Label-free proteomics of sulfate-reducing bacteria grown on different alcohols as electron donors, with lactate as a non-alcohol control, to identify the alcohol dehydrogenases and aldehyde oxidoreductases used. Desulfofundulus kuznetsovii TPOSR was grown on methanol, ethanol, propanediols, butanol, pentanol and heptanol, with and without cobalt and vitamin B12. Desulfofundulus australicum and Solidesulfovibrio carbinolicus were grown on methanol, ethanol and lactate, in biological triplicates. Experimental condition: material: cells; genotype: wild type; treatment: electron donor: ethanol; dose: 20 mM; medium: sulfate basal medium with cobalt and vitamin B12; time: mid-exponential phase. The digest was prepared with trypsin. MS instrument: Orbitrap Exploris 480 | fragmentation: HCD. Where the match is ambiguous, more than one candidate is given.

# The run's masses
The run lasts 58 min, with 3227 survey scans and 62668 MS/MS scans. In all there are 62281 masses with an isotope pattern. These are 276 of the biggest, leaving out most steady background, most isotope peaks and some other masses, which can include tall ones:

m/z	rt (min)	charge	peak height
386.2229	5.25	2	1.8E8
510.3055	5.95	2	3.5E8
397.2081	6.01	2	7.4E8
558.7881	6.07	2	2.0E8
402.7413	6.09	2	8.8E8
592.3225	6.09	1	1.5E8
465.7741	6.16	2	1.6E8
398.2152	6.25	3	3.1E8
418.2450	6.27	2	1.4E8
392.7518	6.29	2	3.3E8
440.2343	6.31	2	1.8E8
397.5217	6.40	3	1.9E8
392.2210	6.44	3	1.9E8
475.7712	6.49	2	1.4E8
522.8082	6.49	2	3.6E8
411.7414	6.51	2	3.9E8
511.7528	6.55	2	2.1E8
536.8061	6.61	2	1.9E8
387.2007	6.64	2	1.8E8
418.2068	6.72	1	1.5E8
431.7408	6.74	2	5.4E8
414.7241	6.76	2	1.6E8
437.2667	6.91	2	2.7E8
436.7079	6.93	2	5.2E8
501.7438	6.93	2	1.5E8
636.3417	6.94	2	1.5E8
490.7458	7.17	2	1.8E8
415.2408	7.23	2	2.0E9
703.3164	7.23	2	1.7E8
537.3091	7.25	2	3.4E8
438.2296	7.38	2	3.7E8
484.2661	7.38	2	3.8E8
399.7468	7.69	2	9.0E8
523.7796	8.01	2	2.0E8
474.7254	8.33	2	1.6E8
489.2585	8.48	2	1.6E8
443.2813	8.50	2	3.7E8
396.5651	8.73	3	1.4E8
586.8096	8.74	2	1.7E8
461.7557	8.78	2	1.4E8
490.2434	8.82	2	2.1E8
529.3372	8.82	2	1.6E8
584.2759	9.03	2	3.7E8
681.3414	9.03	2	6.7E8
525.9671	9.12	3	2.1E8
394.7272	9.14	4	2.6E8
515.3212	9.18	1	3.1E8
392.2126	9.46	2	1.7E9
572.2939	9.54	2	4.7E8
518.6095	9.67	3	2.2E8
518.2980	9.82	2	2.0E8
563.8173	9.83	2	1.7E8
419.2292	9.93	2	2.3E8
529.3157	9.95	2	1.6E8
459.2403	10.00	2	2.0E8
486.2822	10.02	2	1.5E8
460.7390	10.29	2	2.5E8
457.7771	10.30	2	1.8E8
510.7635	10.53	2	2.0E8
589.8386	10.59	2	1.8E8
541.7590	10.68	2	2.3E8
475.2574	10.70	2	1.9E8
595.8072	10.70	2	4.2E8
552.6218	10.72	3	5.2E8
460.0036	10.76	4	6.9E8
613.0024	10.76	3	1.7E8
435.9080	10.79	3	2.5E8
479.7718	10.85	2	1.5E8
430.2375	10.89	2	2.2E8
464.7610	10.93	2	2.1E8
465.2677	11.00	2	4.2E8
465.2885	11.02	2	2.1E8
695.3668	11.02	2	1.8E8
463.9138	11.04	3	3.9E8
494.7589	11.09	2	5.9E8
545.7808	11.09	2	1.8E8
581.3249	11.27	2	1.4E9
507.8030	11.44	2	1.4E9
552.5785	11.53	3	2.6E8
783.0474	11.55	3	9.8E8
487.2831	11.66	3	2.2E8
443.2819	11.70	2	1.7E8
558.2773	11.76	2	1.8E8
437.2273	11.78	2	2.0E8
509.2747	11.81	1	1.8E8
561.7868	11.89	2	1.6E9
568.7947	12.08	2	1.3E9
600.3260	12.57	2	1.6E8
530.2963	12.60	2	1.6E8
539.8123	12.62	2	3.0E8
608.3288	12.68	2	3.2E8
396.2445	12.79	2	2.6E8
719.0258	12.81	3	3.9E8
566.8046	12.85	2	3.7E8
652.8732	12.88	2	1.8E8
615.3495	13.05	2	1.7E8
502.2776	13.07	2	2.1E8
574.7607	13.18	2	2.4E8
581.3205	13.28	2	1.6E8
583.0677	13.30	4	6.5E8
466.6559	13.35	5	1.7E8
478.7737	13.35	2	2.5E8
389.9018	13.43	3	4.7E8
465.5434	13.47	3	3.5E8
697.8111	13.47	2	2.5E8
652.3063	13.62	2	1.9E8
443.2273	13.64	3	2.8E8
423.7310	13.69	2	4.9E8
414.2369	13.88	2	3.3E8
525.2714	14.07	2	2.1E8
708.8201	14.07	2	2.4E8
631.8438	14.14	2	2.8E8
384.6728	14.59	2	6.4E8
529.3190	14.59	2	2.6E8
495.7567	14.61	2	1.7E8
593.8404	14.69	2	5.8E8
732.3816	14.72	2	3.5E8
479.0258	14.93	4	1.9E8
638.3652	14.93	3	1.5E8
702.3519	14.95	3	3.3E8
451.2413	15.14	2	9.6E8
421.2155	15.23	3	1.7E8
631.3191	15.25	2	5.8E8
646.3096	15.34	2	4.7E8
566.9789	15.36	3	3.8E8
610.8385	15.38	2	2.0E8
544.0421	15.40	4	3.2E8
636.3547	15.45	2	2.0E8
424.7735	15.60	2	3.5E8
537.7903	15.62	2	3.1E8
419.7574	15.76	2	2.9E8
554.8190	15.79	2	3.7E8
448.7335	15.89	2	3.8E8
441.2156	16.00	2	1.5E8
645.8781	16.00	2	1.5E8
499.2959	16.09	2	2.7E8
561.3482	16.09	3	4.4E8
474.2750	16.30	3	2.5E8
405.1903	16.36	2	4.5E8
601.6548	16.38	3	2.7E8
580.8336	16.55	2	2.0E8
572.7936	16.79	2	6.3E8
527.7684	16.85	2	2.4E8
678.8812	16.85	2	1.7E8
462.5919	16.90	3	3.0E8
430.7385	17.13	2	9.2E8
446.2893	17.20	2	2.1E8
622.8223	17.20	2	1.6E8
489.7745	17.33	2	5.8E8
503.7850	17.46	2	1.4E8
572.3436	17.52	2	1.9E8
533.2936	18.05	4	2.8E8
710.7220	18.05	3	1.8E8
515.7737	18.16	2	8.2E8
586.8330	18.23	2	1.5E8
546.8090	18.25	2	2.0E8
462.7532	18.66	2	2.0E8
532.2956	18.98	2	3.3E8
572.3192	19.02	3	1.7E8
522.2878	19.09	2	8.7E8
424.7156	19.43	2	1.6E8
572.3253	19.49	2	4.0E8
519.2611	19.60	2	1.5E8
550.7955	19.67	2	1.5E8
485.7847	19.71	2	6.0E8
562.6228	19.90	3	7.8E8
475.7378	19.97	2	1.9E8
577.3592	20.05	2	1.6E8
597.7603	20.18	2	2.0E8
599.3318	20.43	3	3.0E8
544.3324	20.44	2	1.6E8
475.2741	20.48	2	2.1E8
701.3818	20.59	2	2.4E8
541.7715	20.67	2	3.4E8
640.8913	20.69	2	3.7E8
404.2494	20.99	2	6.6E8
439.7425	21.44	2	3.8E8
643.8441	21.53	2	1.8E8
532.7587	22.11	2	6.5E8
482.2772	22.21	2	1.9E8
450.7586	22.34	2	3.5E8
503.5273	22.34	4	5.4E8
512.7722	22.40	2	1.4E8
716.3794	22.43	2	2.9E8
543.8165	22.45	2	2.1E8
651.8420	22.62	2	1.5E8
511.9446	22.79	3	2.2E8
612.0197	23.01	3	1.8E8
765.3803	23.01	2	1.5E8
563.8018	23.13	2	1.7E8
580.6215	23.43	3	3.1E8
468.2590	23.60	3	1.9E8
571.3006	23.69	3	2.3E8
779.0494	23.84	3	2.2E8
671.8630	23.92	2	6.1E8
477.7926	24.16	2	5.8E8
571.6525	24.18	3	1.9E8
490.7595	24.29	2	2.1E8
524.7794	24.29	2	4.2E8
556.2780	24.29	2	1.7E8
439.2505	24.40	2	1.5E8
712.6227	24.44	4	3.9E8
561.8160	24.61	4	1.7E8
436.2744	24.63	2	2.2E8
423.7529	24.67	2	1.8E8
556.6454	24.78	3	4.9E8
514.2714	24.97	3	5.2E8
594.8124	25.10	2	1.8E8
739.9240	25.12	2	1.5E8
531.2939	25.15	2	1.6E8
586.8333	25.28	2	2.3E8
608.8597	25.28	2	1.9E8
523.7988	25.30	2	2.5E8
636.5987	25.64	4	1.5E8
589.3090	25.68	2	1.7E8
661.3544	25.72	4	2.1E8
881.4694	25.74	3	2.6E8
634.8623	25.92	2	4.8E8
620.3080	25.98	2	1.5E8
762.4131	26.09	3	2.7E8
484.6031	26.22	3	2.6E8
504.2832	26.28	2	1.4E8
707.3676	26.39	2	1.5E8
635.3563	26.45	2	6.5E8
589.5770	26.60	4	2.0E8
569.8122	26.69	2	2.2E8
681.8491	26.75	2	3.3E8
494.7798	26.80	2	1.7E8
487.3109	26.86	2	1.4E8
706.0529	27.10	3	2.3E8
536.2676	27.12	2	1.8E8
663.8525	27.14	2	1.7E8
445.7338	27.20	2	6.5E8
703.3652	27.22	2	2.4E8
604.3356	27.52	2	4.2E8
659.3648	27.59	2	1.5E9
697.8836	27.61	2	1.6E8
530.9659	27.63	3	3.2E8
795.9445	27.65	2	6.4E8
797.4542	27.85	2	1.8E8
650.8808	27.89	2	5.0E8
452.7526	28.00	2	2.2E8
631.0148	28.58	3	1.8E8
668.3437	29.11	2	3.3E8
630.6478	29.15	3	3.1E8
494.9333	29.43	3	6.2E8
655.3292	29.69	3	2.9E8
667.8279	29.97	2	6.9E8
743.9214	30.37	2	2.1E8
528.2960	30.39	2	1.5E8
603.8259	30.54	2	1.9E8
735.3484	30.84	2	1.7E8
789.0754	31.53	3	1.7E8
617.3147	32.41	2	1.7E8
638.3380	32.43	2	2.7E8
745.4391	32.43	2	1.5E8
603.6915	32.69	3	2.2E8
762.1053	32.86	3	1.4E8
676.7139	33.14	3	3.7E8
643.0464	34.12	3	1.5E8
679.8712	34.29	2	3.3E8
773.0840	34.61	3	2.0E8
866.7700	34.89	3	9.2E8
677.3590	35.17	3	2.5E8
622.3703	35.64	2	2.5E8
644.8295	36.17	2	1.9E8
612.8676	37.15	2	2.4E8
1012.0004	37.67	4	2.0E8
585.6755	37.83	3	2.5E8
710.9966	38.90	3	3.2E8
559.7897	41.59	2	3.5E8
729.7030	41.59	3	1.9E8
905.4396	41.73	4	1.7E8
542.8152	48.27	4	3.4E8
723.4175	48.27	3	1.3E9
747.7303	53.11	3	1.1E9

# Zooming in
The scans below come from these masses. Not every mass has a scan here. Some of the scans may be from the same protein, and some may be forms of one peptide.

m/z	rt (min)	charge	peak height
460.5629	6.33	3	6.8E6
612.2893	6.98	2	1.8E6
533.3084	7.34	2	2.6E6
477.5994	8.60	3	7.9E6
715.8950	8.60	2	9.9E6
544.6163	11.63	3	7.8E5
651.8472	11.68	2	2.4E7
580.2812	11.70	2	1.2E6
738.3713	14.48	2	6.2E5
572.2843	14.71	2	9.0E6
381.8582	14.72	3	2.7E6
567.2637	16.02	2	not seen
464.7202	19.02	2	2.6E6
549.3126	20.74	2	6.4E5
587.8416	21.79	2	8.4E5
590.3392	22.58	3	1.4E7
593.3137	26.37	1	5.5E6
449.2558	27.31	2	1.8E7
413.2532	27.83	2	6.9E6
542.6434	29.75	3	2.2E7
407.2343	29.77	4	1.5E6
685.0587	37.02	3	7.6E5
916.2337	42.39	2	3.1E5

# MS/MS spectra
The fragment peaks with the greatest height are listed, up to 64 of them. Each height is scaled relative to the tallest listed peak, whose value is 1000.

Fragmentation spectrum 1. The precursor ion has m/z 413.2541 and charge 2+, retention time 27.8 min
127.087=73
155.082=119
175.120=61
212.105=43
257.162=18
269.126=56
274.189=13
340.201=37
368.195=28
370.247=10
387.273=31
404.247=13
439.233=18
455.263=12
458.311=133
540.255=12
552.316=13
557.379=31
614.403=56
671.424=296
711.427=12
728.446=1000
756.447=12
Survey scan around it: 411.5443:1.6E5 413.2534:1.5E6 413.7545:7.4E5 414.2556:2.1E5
First choice: GPINVAVR
Chance of being right: 50%
Competing matches: PNGLLVGR - 25%
More than one peptide fits the precursor and some of the fragments.
Source protein: F420-non-reducing hydrogenase subunit A (SAMN02745219_03289, A0A1M6M0R8, Desulfofundulus thermosubterraneus), if the peptide is right
Interpreted peaks (first sequence): a2 (127.09); b2 (155.08); y1 (175.12); y2-NH3 (257.16); y2 (274.19); p-H2O^2 (404.25); b6 (552.32); y6 (671.42)

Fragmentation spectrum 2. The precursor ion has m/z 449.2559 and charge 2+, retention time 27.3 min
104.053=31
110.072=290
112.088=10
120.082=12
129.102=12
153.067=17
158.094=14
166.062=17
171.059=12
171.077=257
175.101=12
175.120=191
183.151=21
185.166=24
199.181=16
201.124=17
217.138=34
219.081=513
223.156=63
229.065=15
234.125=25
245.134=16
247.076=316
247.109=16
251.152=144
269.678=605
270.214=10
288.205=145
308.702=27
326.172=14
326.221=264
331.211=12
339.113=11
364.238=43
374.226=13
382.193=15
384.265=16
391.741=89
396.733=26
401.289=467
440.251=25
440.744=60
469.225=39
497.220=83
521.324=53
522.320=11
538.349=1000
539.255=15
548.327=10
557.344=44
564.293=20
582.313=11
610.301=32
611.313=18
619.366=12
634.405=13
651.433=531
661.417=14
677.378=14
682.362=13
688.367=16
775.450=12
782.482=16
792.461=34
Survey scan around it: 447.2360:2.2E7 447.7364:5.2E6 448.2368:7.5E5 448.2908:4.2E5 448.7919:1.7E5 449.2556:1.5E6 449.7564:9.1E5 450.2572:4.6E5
First choice: DMLHLLR
Chance of being right: 99%
Source protein: Translation initiation factor IF-2 (infB, A0A4P6HNW6, Solidesulfovibrio carbinolicus)
Interpreted peaks: imm(M) (104.05); imm(H) (110.07); imm(R-NH3) (112.09); y1-NH3 (158.09); y1 (175.12); int ML-CO (217.14); a2 (219.08); int LH-CO (223.16); b2-H2O (229.07); int ML (245.13); b2 (247.08); int LH (251.15); y4^2 (269.68); y2 (288.21); y5^2 (326.22); int LHL (364.24); int MLH (382.19); y3-NH3 (384.27); y6^2 (391.74); y3 (401.29); p-H2O^2 (440.25); p-NH3^2 (440.74); a4 (469.23); b4 (497.22); y4-NH3 (521.32); y4 (538.35); a5 (582.31); b5 (610.30); y5-NH3 (634.41); y5 (651.43); y6 (782.48)

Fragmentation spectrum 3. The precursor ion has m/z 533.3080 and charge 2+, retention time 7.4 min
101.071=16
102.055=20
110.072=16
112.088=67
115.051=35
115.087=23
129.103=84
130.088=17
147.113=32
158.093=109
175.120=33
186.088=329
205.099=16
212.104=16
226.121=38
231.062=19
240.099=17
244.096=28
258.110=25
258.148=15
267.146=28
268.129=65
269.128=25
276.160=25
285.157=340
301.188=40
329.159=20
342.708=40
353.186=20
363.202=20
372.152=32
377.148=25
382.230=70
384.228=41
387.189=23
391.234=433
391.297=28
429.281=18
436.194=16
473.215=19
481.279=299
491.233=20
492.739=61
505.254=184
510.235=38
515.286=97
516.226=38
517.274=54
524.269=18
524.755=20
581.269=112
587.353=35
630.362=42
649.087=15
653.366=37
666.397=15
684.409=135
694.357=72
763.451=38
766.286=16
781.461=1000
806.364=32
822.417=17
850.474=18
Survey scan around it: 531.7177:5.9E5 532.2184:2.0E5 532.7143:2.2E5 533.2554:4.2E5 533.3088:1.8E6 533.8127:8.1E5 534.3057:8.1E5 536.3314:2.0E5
First choice: NAVPPSAKPGK
Chance of being right: 99%
Source protein: 4Fe-4S dicluster domain-containing protein (C3Y92_16345, A0A4P6HNS0, Solidesulfovibrio carbinolicus)
Interpreted peaks: y1-H2O (129.10); y1-NH3 (130.09); y1 (147.11); a2 (158.09); b2 (186.09); b3-H2O (267.15); b3-NH3 (268.13); b3 (285.16); y3 (301.19); y7^2 (342.71); int PPSA (353.19); y8-H2O^2 (382.23); int PSAK (384.23); y8^2 (391.23); y4 (429.28); int PPSAK (481.28); y6 (587.35); y7-H2O (666.40); y7 (684.41); y8-H2O (763.45); y8 (781.46)

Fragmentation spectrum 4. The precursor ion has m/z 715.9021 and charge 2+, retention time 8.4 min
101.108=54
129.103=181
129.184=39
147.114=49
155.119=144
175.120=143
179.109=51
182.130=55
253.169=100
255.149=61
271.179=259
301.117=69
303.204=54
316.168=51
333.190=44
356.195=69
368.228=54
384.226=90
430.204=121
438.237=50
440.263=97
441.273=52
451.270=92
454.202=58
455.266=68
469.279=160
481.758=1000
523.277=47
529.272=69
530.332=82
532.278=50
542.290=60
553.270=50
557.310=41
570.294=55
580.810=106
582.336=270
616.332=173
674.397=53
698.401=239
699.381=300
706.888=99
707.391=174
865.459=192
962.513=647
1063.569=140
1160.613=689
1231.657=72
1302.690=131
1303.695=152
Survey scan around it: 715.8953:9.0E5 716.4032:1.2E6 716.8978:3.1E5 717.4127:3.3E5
First choice: KAAPTPPADAAPAPR
Chance of being right: 90%
Source protein: Translation initiation factor IF-2 (infB, A0A4P6HNW6, Solidesulfovibrio carbinolicus)
Interpreted peaks: a1 (101.11); y1 (175.12); b2-H2O (182.13); b3-H2O (253.17); y2-NH3 (255.15); b3 (271.18); b4 (368.23); y4 (440.26); b5-H2O (451.27); b5 (469.28); y10^2 (481.76); y11-H2O^2 (523.28); y11^2 (532.28); y12^2 (580.81); y6 (582.34); y13^2 (616.33); p-H2O^2 (706.89); p-NH3^2 (707.39); y9 (865.46); y10 (962.51); y11 (1063.57); y12 (1160.61); y13 (1231.66); y14 (1302.69); y14 iso1 (1303.70)

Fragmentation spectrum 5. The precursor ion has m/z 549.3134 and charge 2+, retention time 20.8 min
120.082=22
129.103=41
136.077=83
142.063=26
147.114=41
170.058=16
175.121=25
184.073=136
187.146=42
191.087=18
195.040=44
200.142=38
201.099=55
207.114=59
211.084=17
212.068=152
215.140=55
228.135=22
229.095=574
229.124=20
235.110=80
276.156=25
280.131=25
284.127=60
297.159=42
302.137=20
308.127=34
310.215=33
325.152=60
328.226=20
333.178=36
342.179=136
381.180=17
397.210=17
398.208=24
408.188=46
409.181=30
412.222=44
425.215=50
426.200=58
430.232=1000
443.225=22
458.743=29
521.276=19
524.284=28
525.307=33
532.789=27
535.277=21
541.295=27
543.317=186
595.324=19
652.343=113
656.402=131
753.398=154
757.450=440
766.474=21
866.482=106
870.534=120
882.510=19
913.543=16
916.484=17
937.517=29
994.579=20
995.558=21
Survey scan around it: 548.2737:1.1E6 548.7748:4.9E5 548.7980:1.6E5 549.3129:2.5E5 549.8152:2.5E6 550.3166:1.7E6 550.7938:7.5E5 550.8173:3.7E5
First choice: no peptide assigned

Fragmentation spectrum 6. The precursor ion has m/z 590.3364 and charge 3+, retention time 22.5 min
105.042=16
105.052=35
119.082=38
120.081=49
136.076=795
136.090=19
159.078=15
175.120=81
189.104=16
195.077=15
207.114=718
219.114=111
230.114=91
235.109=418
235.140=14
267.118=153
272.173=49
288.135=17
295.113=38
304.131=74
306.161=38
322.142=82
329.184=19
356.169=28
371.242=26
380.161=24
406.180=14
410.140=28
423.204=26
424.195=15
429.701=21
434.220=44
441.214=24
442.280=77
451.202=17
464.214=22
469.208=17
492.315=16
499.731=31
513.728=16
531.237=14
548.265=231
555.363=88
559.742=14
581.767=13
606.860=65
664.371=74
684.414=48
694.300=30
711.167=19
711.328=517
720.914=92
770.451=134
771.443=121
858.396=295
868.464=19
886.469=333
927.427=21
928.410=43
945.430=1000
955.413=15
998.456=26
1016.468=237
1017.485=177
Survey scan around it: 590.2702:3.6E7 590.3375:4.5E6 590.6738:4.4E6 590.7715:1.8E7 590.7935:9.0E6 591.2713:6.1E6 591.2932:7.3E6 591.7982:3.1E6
First choice: TQVIDTEVSPGVIVRR
Chance of being right: 90%
Source protein: Translation initiation factor IF-2 (infB, A0A4P6HNW6, Solidesulfovibrio carbinolicus)
Interpreted peaks: y1 (175.12); b2 (230.11); b3 (329.18); y8^2 (442.28); y11^2 (606.86); y12^2 (664.37); y13^2 (720.91); y14^2 (770.45)
Another precursor seems to contribute: YASFYNQMR, 2+, precursor 590.27. Ions: b2 (235.11); y2 (306.16); b3 (322.14); y3 (434.22); b4 (469.21); y4 (548.27); y5 (711.33); y6 (858.40); y7 (945.43); y8 (1016.47)

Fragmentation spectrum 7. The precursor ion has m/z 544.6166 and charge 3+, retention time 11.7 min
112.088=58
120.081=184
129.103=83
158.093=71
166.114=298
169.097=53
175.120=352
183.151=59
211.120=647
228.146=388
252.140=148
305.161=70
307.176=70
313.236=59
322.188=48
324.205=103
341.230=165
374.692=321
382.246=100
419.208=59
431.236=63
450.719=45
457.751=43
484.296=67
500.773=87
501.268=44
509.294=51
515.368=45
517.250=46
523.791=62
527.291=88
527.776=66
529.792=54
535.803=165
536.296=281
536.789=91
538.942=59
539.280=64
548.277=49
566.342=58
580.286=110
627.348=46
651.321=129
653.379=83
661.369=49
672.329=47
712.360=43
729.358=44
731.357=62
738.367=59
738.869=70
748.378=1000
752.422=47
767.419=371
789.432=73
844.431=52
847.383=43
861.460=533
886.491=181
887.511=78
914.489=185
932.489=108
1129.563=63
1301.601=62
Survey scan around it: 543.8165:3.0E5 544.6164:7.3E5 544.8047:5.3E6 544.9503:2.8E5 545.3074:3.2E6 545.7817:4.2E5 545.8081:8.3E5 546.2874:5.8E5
First choice: RVVEFTGPGADGDRR
Chance of being right: 99%
Source protein: Translation initiation factor IF-2 (infB, A0A4P6HNW6, Solidesulfovibrio carbinolicus)
Interpreted peaks: imm(R-NH3) (112.09); imm(F) (120.08); y1-NH3 (158.09); y2^2 (166.11); y1 (175.12); y4^2 (252.14); b5-H2O^2 (307.18); y9^2 (450.72); b4 (484.30); p-NH3^3 (538.94); p-NH3^3 iso1 (539.28); b13^2 (651.32); b14^2 (729.36); y14^2 (738.37); y14^2 iso1 (738.87); b7 (789.43); b8 (886.49); b11 (1129.56); b13 (1301.60)
Another precursor seems to contribute: ARLPAGSNFR, 2+, precursor 544.80. Ions: b2 (228.15); y2 (322.19); b3 (341.23); b6 (566.34); y5 (580.29); b7 (653.38); y7 (748.38); b8 (767.42); y8 (861.46); b9 (914.49)

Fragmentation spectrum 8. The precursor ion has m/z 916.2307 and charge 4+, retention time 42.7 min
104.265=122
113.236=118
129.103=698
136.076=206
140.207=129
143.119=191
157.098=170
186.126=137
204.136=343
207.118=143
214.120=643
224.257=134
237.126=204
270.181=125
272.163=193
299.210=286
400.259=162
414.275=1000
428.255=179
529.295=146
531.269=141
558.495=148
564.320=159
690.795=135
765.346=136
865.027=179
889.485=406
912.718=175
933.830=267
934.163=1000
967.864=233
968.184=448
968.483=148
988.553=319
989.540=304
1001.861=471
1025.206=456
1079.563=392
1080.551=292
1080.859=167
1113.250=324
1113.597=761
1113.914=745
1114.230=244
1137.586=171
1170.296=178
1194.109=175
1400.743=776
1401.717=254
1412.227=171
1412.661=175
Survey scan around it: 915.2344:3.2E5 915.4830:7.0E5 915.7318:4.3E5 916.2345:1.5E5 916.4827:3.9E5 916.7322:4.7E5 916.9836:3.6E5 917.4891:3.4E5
First choice: no reliable match

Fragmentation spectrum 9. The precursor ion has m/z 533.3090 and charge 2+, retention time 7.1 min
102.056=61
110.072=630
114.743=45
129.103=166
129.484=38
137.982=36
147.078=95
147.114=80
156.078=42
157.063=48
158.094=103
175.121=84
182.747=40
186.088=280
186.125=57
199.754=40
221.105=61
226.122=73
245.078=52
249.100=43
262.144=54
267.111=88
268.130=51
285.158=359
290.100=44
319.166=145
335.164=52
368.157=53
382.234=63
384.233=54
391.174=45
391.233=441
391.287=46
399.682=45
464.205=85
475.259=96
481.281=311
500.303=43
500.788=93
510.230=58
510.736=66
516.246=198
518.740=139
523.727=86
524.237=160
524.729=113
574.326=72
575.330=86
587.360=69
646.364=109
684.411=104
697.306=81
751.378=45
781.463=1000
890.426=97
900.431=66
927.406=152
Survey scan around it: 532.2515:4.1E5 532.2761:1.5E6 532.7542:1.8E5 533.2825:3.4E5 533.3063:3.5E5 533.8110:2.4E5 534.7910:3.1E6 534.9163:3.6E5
Same precursor as scan 3 and at about the same time. Shared peaks include scan 3's b2, b3, y1, y6, y7, y8 and y8^2.
First choice: NAVPPSAKPGK
Chance of being right: 99%
Source protein: 4Fe-4S dicluster domain-containing protein (C3Y92_16345, A0A4P6HNS0, Solidesulfovibrio carbinolicus)
Interpreted peaks: y1-H2O (129.10); y1 (147.11); a2 (158.09); b2 (186.09); y2-H2O (186.13); b3-NH3 (268.13); b3 (285.16); y8-H2O^2 (382.23); y8^2 (391.23); int PPSAK (481.28); y6 (587.36); y7 (684.41); y8 (781.46)

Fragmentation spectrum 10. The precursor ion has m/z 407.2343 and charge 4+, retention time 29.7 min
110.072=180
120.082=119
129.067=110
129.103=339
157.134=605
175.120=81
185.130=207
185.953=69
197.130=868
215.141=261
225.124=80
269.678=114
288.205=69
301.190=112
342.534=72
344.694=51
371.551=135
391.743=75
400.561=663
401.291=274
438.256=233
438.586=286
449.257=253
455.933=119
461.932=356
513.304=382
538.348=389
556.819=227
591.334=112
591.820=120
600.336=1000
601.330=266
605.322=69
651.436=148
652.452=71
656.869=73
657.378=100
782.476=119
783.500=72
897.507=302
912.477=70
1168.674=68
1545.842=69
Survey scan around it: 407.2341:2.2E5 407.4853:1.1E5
Compared with scan 2, the neutral mass is about 728.41 Da heavier. Recurring here: scan 2's y1, y2, y3, y4, y4^2, y5, y6 and y6^2.
First choice: ELALSSKDMLHLLR
Chance of being right: 99%
Source protein: Translation initiation factor IF-2 (infB, A0A4P6HNW6, Solidesulfovibrio carbinolicus)
Interpreted peaks: imm(H) (110.07); int LA-CO (157.13); y1 (175.12); int LA (185.13); a2 (215.14); b2-H2O (225.12); y4^2 (269.68); y2 (288.21); y8^3 (342.53); y9^3 (371.55); y6^2 (391.74); y10^3 (400.56); y3 (401.29); y11^3 (438.26); y11^3 iso1 (438.59); y7^2 (449.26); y12^3 (461.93); y8^2 (513.30); y4 (538.35); y9^2 (556.82); y10-H2O^2 (591.33); y10-NH3^2 (591.82); y10^2 (600.34); b6 (601.33); y5 (651.44); y11^2 (656.87); y6 (782.48); y7 (897.51)

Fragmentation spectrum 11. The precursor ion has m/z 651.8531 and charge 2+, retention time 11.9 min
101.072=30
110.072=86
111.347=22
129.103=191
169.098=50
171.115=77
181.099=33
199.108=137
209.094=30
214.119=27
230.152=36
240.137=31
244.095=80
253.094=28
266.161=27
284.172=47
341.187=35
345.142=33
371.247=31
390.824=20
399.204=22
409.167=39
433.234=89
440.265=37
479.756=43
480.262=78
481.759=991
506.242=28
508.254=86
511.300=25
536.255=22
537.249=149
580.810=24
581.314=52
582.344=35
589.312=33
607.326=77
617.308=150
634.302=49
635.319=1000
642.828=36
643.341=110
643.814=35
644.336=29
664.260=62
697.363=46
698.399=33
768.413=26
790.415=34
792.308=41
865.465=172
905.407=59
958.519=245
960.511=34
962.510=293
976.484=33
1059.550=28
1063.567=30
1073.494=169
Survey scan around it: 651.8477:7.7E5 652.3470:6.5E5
Compared with scan 4, this peptide measures about 128.10 Da lighter. The peaks in common include that scan's y4, y6, y9, y10, y10^2, y11 and y12^2. Moved by the same mass: scan 4's b4 to 240.14 (b3 here), b5 to 341.19 (b4 here).
First choice: AAPTPPADAAPAPR
Chance of being right: 90%
Source protein: Translation initiation factor IF-2 (infB, A0A4P6HNW6, Solidesulfovibrio carbinolicus)
Interpreted peaks: b3 (240.14); b4 (341.19); y9^2 (433.23); y4 (440.27); y10^2 (481.76); y5 (511.30); y12^2 (580.81); y6 (582.34); y13-H2O^2 (607.33); p-H2O^2 (642.83); p-NH3^2 (643.34); y7 (697.36); y8 (768.41); y9 (865.47); y10 (962.51); y11 (1063.57)

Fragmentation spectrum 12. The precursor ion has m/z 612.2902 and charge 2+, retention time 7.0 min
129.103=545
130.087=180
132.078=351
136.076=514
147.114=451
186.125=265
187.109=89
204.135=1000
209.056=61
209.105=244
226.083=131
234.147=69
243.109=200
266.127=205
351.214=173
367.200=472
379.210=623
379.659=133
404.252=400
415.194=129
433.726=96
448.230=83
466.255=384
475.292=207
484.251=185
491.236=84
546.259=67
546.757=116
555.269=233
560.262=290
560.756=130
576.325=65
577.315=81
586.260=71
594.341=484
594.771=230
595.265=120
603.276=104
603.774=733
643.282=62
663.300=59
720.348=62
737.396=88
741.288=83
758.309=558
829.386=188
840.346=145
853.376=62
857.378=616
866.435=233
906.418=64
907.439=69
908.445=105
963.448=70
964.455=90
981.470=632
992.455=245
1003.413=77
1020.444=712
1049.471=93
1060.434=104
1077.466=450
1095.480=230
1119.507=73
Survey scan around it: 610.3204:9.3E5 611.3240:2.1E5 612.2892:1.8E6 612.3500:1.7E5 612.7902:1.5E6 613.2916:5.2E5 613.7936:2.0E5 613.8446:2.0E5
First choice: NQDERDVYGK
Chance of being right: 99%
Source protein: 4Fe-4S dicluster domain-containing protein (C3Y92_16345, A0A4P6HNS0, Solidesulfovibrio carbinolicus)
Interpreted peaks: y1-H2O (129.10); y1-NH3 (130.09); imm(Y) (136.08); y1 (147.11); y2-H2O (186.13); y2-NH3 (187.11); y2 (204.14); b2-NH3 (226.08); b2 (243.11); y3 (367.20); b6^2 (379.66); y7^2 (433.73); y8^2 (491.24); y9-H2O^2 (546.26); y9-NH3^2 (546.76); y9^2 (555.27); p-NH3^2 (603.77); b5 (643.28); y6 (737.40); b6-NH3 (741.29); b6 (758.31); a7 (829.39); b7-NH3 (840.35); b7 (857.38); y7 (866.44); y8-H2O (963.45); y8 (981.47); a8 (992.46); b8-NH3 (1003.41); b8 (1020.44); a9 (1049.47); b9-NH3 (1060.43); b9 (1077.47)

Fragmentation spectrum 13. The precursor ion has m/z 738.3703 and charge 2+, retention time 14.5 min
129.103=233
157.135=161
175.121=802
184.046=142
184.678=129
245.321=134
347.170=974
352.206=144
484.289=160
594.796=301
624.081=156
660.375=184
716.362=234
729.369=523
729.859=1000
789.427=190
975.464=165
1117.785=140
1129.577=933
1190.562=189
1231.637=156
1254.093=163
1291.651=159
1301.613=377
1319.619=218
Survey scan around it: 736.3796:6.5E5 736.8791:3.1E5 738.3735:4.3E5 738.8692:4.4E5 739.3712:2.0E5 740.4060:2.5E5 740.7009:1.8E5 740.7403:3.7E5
Relative to scan 7, the neutral mass is about 156.10 Da lighter. The peaks in common include scan 7's b4, b7, b11, b13 and y1.
First choice: RVVEFTGPGADGDR
Chance of being right: 90%
Source protein: Translation initiation factor IF-2 (infB, A0A4P6HNW6, Solidesulfovibrio carbinolicus)
Interpreted peaks: y1 (175.12); y3 (347.17); b4 (484.29); p-H2O^2 (729.37); p-NH3^2 (729.86); b7 (789.43); b11 (1129.58); b13 (1301.61); y13 (1319.62)

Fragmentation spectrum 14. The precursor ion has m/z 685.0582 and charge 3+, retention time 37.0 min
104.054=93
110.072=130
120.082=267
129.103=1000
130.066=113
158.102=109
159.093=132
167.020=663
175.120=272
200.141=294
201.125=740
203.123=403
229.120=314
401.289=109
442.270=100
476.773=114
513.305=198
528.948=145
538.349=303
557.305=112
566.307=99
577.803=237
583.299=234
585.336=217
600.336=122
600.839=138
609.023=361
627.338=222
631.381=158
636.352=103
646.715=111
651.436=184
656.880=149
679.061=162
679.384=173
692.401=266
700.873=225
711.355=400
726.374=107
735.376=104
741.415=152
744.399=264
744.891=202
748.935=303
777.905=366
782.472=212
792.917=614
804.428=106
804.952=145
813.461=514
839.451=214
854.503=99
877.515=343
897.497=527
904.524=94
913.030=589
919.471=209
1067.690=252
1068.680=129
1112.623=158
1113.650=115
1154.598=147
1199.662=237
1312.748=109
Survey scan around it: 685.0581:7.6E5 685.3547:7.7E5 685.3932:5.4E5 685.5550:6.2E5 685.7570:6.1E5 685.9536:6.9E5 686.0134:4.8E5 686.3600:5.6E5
Against scan 10, this peptide measures about 427.24 Da heavier. Shared peaks include that scan's y3, y4, y5, y6, y7, y8^2, y10^2 and y11^2.
First choice: DIAKELALSSKDMLHLLR
Chance of being right: 99%
Source protein: Translation initiation factor IF-2 (infB, A0A4P6HNW6, Solidesulfovibrio carbinolicus)
Interpreted peaks: imm(M) (104.05); imm(H) (110.07); y1 (175.12); int AK (200.14); a2 (201.13); b2 (229.12); y3 (401.29); int IAKE (442.27); y8^2 (513.31); y4 (538.35); b5 (557.31); y10^2 (600.34); y10^2 iso1 (600.84); y16^3 (609.02); b12-H2O^2 (627.34); b12^2 (636.35); y17^3 (646.72); y5 (651.44); y11^2 (656.88); p-H2O^3 (679.06); p-NH3^3 (679.38); y12^2 (692.40); b7 (741.42); y13^2 (748.94); y6 (782.47); y14-NH3^2 (804.95); y14^2 (813.46); b8 (854.50); y15^2 (877.52); y7 (897.50); y16-NH3^2 (904.52); y16^2 (913.03); y9 (1112.62); y10 (1199.66); y11 (1312.75)

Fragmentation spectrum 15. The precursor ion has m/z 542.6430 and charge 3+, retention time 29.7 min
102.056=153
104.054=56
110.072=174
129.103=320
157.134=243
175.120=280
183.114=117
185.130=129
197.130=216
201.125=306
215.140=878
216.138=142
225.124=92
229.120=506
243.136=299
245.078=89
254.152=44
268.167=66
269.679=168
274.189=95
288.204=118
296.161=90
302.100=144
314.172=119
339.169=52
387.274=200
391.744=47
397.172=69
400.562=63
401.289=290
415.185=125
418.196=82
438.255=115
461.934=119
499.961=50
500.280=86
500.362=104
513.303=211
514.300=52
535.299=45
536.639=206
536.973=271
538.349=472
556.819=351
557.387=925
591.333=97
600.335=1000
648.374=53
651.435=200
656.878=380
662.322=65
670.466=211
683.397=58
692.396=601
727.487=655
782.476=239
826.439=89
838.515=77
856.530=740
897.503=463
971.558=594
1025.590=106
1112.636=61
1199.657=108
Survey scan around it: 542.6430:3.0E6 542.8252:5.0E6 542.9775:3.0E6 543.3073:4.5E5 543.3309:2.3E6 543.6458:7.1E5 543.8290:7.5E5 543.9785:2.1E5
Same neutral mass as scan 10, in a different charge state and at about the same time. The peaks in common include that scan's y6^2, y7, y8^2, y9^2, y10^2, y11^2, y11^3 and y12^3.
First choice: ELALSSKDMLHLLR
Chance of being right: 99%
Source protein: Translation initiation factor IF-2 (infB, A0A4P6HNW6, Solidesulfovibrio carbinolicus)
Interpreted peaks: a1 (102.06); imm(M) (104.05); imm(H) (110.07); int LA-CO (157.13); y1 (175.12); int LS-H2O (183.11); int LA (185.13); int LS (201.13); a2 (215.14); b2-H2O (225.12); b2 (243.14); y4^2 (269.68); y2 (288.20); b3-H2O (296.16); b3 (314.17); y6^2 (391.74); y3 (401.29); int SSKD (418.20); y11^3 (438.26); y12^3 (461.93); y8^2 (513.30); p-H2O^3 (536.64); p-NH3^3 (536.97); y4 (538.35); y9^2 (556.82); y10-H2O^2 (591.33); y10^2 (600.34); y5 (651.44); y11^2 (656.88); y12-H2O^2 (683.40); y12^2 (692.40); y6 (782.48); b8-H2O (826.44); y7 (897.50); y8 (1025.59); y9 (1112.64); y10 (1199.66)
Another precursor seems to contribute: LDEGLGLIVR, 2+, precursor 542.82. Ions: b2 (229.12); y2 (274.19); y3 (387.27); b4 (415.19); y4 (500.36); y6 (670.47); y7 (727.49); y8 (856.53); y9 (971.56)

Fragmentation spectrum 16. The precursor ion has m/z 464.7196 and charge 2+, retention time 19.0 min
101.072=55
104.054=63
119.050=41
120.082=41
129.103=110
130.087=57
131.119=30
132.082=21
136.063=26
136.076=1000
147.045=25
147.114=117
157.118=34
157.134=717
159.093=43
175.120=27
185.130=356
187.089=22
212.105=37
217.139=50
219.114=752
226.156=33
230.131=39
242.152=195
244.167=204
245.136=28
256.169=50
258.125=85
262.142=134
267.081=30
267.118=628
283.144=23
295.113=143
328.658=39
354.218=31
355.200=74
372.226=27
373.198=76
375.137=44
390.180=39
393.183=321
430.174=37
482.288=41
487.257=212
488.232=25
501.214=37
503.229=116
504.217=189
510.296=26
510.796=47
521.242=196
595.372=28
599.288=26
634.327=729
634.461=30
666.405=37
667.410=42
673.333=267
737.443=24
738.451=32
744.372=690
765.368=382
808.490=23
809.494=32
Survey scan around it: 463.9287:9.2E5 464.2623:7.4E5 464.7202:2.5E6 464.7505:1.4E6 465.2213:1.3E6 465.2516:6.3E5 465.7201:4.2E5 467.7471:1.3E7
First choice: YMIQMDK
Chance of being right: 99%
Source protein: 4Fe-4S dicluster domain-containing protein (C3Y92_16345, A0A4P6HNS0, Solidesulfovibrio carbinolicus)
Interpreted peaks: imm(Q) (101.07); imm(M) (104.05); y1-H2O (129.10); y1-NH3 (130.09); imm(Y) (136.08); y1 (147.11); int MI-CO (217.14); int MI (245.14); y2 (262.14); a2 (267.12); b2 (295.11); int QMD (375.14); y3 (393.18); y4-H2O (503.23); y4-NH3 (504.22); y4 (521.24); y5 (634.33); y6 (765.37)
Another precursor seems to contribute: LAGEPNAAAIGHLR, 3+, precursor 463.93. Ions: y1 (175.12); b2 (185.13); b3 (242.15); y4 (482.29); y5 (595.37); y6 (666.41); y7 (737.44)

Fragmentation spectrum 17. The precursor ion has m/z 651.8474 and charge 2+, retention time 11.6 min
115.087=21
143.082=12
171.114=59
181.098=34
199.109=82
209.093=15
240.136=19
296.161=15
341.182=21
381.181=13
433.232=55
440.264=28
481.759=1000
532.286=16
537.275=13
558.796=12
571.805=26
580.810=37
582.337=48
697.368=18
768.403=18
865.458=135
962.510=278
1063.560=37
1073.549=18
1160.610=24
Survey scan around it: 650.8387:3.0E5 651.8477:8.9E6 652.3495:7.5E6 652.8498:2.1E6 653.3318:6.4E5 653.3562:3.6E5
Same precursor as scan 11 and at about the same time. The peaks in common include scan 11's y7, y8, y9, y9^2, y10, y10^2, y11 and y12^2.
First choice: AAPTPPADAAPAPR
Chance of being right: 99%
Source protein: Translation initiation factor IF-2 (infB, A0A4P6HNW6, Solidesulfovibrio carbinolicus)
Interpreted peaks: a2 (115.09); b2 (143.08); int PT-CO (171.11); int PT-H2O (181.10); int PT (199.11); b3 (240.14); int PTP (296.16); b4 (341.18); int PPAD (381.18); y9^2 (433.23); y4 (440.26); y10^2 (481.76); y11^2 (532.29); y12-H2O^2 (571.81); y12^2 (580.81); y6 (582.34); y7 (697.37); y8 (768.40); y9 (865.46); y10 (962.51); y11 (1063.56); y12 (1160.61)

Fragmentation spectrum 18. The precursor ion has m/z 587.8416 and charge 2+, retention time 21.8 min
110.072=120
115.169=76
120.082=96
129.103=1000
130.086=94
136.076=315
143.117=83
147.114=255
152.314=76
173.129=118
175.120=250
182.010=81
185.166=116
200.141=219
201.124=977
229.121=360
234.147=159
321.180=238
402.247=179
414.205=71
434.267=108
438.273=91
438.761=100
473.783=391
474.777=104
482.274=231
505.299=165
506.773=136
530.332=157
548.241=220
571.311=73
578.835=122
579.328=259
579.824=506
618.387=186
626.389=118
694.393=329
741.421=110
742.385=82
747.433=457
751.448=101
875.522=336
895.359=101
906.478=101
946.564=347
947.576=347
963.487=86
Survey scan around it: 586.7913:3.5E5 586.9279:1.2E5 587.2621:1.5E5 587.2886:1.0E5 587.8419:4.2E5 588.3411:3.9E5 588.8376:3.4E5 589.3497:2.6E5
Relative to scan 14, this peptide measures about 878.48 Da lighter. The peaks in common include that scan's b2 and b7. Moved by the same mass, divided by the ion's charge: scan 14's y9 to 234.15 (y2 here), y10 to 321.18 (y3 here), y11 to 434.27 (y4 here), y15^2 to 438.27 (y8^2 here), y16^2 to 473.78 (y9^2 here).
First choice: DIAKELALSSK
Chance of being right: 99%
Source protein: Translation initiation factor IF-2 (infB, A0A4P6HNW6, Solidesulfovibrio carbinolicus)
Interpreted peaks: y1-H2O (129.10); y1-NH3 (130.09); y1 (147.11); int AK (200.14); a2 (201.12); b2 (229.12); y2 (234.15); y3 (321.18); y4 (434.27); y8^2 (438.27); y9^2 (473.78); y5 (505.30); y10^2 (530.33); p-H2O^2 (578.84); p-NH3^2 (579.33); y6 (618.39); b7 (741.42); y7 (747.43); y8 (875.52); y9 (946.56); y9 iso1 (947.58)

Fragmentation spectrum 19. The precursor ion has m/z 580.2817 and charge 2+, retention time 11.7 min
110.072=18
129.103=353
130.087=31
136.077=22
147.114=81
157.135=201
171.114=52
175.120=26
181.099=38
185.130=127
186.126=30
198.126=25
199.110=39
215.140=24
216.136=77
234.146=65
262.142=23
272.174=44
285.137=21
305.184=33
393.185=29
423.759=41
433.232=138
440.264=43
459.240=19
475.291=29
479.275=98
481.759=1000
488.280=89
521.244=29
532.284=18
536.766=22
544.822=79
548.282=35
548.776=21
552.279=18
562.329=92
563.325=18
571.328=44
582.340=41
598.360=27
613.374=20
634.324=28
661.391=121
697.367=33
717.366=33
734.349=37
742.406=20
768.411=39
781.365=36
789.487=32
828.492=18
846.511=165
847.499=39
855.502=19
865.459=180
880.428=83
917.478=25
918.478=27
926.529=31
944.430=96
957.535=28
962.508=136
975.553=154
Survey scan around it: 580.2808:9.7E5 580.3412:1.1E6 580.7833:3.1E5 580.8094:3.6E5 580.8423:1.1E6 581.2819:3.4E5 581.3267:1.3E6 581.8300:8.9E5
Compared with scan 16, this peptide measures about 231.12 Da heavier. The peaks in common include scan 16's y1, y2, y3, y4 and y5.
First choice: SKYM[Oxidation]IQMDK
Chance of being right: 90%
Source protein: 4Fe-4S dicluster domain-containing protein (C3Y92_16345, A0A4P6HNS0, Solidesulfovibrio carbinolicus)
Interpreted peaks: y1-H2O (129.10); y1-NH3 (130.09); imm(Y) (136.08); y1 (147.11); b2-H2O (198.13); b2-NH3 (199.11); b2 (216.14); y2 (262.14); y3 (393.19); y4 (521.24); y8^2 (536.77); p-CH4SO^2 (548.28); y5 (634.32); y6-CH4SO (717.37); y6 (781.37); y7-CH4SO (880.43); y7 (944.43)
Another precursor seems to contribute: ALEGKVSGLASK, 2+, precursor 580.34. Ions: b2 (185.13); y2 (234.15); y3 (305.18); y5 (475.29); b6 (598.36); y7 (661.39); y8 (789.49); y9 (846.51); b9 (855.50); y10 (975.55)

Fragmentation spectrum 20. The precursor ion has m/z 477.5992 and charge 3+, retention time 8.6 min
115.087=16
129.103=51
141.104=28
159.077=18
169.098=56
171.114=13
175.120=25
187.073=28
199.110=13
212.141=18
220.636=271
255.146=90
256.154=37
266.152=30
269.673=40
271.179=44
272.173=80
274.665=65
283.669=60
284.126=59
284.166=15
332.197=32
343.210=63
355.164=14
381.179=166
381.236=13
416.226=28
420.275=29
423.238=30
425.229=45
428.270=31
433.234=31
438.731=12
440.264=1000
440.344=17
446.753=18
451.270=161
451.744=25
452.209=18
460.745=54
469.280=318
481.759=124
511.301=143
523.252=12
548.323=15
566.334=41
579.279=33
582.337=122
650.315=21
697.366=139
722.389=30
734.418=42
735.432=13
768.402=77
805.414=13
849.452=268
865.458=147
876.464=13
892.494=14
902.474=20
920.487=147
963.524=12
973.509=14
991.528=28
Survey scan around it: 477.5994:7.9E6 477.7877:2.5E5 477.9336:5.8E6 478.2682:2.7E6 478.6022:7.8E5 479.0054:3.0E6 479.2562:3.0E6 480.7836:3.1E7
The same neutral mass as scan 4, at another charge and at about the same time. Recurring here: that scan's b3, b5, y1, y4, y6, y9 and y10^2.
First choice: KAAPTPPADAAPAPR
Chance of being right: 99%
Source protein: Translation initiation factor IF-2 (infB, A0A4P6HNW6, Solidesulfovibrio carbinolicus)
Interpreted peaks: int AP-CO (141.10); int AD-CO (159.08); int AP (169.10); int PT-CO (171.11); y1 (175.12); int AD (187.07); int PT (199.11); y4^2 (220.64); y2-NH3 (255.15); y5^2 (256.15); int PPA (266.15); b3 (271.18); y2 (272.17); b6-H2O^2 (274.67); b6^2 (283.67); int PAD (284.13); b7^2 (332.20); y3 (343.21); int PADA (355.16); int PPAD (381.18); b9-H2O^2 (416.23); y4-NH3 (423.24); b9^2 (425.23); y9^2 (433.23); y4 (440.26); b5-H2O (451.27); b10-H2O^2 (451.74); b10^2 (460.75); b5 (469.28); y10^2 (481.76); y5 (511.30); int PPADAA (523.25); b6-H2O (548.32); b6 (566.33); int PTPPAD (579.28); y6 (582.34); y7 (697.37); b8 (734.42); y8 (768.40); b9 (849.45); y9 (865.46); a10 (892.49); b10-H2O (902.47); b10 (920.49); b11-H2O (973.51); b11 (991.53)

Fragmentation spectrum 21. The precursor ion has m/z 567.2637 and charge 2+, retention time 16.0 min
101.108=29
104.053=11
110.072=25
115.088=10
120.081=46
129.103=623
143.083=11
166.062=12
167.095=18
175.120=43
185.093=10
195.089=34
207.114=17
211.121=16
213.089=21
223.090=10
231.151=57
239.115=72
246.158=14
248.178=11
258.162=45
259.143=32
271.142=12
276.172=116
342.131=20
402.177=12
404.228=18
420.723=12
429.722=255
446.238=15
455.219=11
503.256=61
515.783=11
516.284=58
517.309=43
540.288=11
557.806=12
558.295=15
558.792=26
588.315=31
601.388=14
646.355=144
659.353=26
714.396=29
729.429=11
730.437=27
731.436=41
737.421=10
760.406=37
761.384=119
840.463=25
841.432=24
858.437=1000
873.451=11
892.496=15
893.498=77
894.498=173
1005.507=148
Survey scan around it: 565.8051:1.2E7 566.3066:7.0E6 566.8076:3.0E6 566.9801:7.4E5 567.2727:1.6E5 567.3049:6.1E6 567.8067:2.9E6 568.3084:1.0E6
First choice: no reliable match
Part of the spectrum fits: KFPDELQTR, 2+, precursor 567.30. Ions: y1 (175.12); b2 (276.17); y3 (404.23); y4 (517.31); y5 (646.36); y6 (761.38); b7 (858.44); y8 (1005.51)

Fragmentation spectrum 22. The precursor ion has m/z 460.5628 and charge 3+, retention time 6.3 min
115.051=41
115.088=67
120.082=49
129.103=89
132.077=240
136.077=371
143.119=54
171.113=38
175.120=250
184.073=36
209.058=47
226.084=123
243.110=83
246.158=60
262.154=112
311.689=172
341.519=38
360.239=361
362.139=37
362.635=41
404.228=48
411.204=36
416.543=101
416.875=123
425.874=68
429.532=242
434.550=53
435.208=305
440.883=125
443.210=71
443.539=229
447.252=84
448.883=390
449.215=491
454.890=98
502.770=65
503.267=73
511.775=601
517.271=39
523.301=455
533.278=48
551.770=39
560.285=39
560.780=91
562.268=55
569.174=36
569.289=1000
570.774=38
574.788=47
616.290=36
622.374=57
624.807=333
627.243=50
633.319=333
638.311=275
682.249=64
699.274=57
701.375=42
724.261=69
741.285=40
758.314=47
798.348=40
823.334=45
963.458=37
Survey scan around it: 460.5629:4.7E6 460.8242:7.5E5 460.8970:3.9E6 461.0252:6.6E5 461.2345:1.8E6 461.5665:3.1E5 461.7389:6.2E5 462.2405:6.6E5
Compared with scan 12, this peptide measures about 156.10 Da heavier. Shared peaks include scan 12's b2 and b6. Shifted by that mass, divided by the ion's charge: scan 12's y2 to 360.24 (y3 here), y3 to 523.30 (y4 here), y7^2 to 511.78 (y8^2 here), y8^2 to 569.29 (y9^2 here), y9^2 to 633.32 (y10^2 here).
First choice: NQDERDVYGKR
Chance of being right: 99%
Source protein: 4Fe-4S dicluster domain-containing protein (C3Y92_16345, A0A4P6HNS0, Solidesulfovibrio carbinolicus)
Interpreted peaks: imm(Y) (136.08); y1 (175.12); b2-NH3 (226.08); b2 (243.11); y4^2 (262.15); y5^2 (311.69); y8^3 (341.52); y3 (360.24); y7^2 (447.25); p-NH3^3 (454.89); y8-H2O^2 (502.77); y8-NH3^2 (503.27); y8^2 (511.78); y4 (523.30); y9-H2O^2 (560.29); y9-NH3^2 (560.78); y9^2 (569.29); y5 (622.37); y10-NH3^2 (624.81); y10^2 (633.32); b6-NH3 (741.29); b6 (758.31)

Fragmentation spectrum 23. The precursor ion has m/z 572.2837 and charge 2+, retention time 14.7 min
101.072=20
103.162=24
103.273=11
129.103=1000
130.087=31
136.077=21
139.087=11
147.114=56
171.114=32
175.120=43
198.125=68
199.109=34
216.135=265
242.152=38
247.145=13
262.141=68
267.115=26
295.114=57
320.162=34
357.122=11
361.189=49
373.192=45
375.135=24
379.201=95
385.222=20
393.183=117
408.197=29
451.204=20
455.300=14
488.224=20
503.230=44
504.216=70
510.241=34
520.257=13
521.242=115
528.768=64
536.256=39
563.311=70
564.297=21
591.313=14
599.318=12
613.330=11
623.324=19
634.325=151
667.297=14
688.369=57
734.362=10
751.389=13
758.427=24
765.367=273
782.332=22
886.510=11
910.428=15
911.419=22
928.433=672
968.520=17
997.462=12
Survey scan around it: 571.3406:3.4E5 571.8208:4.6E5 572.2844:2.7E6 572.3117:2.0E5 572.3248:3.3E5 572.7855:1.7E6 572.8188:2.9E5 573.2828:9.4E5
Against scan 19, this peptide measures about 16.00 Da lighter. Recurring here: that scan's b2, y1, y2, y3, y4 and y5. Moved by the same mass, divided by the ion's charge: scan 19's y6 to 765.37, y7 to 928.43, y8^2 to 528.77.
First choice: SKYMIQMDK
Chance of being right: 99%
Source protein: 4Fe-4S dicluster domain-containing protein (C3Y92_16345, A0A4P6HNS0, Solidesulfovibrio carbinolicus)
Interpreted peaks: imm(Q) (101.07); y1-H2O (129.10); y1-NH3 (130.09); imm(Y) (136.08); y1 (147.11); b2-H2O (198.13); b2-NH3 (199.11); b2 (216.14); int IQ (242.15); y2 (262.14); int YM-CO (267.12); int YM (295.11); b3-H2O (361.19); int MIQ (373.19); int QMD (375.14); b3 (379.20); y3 (393.18); int YMI (408.20); y4-H2O (503.23); y4-NH3 (504.22); b4 (510.24); y8-NH3^2 (520.26); y4 (521.24); y8^2 (528.77); int YMIQ (536.26); b5 (623.32); y5 (634.33); b6-NH3 (734.36); b6 (751.39); y6 (765.37); y7-H2O (910.43); y7 (928.43); b8 (997.46)

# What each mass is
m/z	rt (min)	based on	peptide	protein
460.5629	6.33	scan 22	NQDERDVYGKR	4Fe-4S dicluster domain-containing protein (A0A4P6HNS0)
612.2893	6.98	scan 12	NQDERDVYGK	4Fe-4S dicluster domain-containing protein (A0A4P6HNS0)
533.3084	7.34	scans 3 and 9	NAVPPSAKPGK	4Fe-4S dicluster domain-containing protein (A0A4P6HNS0)
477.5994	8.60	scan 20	KAAPTPPADAAPAPR	infB
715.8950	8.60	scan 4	KAAPTPPADAAPAPR	infB
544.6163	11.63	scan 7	RVVEFTGPGADGDRR	infB
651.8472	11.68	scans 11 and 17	AAPTPPADAAPAPR	infB
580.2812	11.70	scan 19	SKYM[Oxidation]IQMDK	4Fe-4S dicluster domain-containing protein (A0A4P6HNS0)
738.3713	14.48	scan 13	RVVEFTGPGADGDR	infB
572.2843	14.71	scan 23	SKYMIQMDK	4Fe-4S dicluster domain-containing protein (A0A4P6HNS0)
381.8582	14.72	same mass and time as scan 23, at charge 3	SKYMIQMDK	4Fe-4S dicluster domain-containing protein (A0A4P6HNS0)
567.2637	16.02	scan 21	not assigned	-
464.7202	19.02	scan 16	YMIQMDK	4Fe-4S dicluster domain-containing protein (A0A4P6HNS0)
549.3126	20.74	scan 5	not assigned	-
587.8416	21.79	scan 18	DIAKELALSSK	infB
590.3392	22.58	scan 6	TQVIDTEVSPGVIVRR	infB
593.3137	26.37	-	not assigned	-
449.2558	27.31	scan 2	DMLHLLR	infB
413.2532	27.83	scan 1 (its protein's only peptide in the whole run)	GPINVAVR (only a guess)	F420-non-reducing hydrogenase subunit A (A0A1M6M0R8), if the peptide is right (rests on one peptide)
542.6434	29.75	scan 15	ELALSSKDMLHLLR	infB
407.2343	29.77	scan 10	ELALSSKDMLHLLR	infB
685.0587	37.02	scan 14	DIAKELALSSKDMLHLLR	infB
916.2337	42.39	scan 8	not assigned	-

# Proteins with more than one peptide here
- Scans 2, 4, 6, 7, 10, 11, 13, 14, 15, 17, 18 and 20: 9 peptides of Translation initiation factor IF-2 (infB, A0A4P6HNW6, Solidesulfovibrio carbinolicus). These scans cover residues 8-25, 58-73, 75-89 and 322-336 of its 968 residues.
- Scans 3, 9, 12, 16, 19, 22 and 23: 5 peptides of 4Fe-4S dicluster domain-containing protein (C3Y92_16345, A0A4P6HNS0, Solidesulfovibrio carbinolicus). These scans cover residues 2-10, 27-37 and 152-162 of its 168 residues.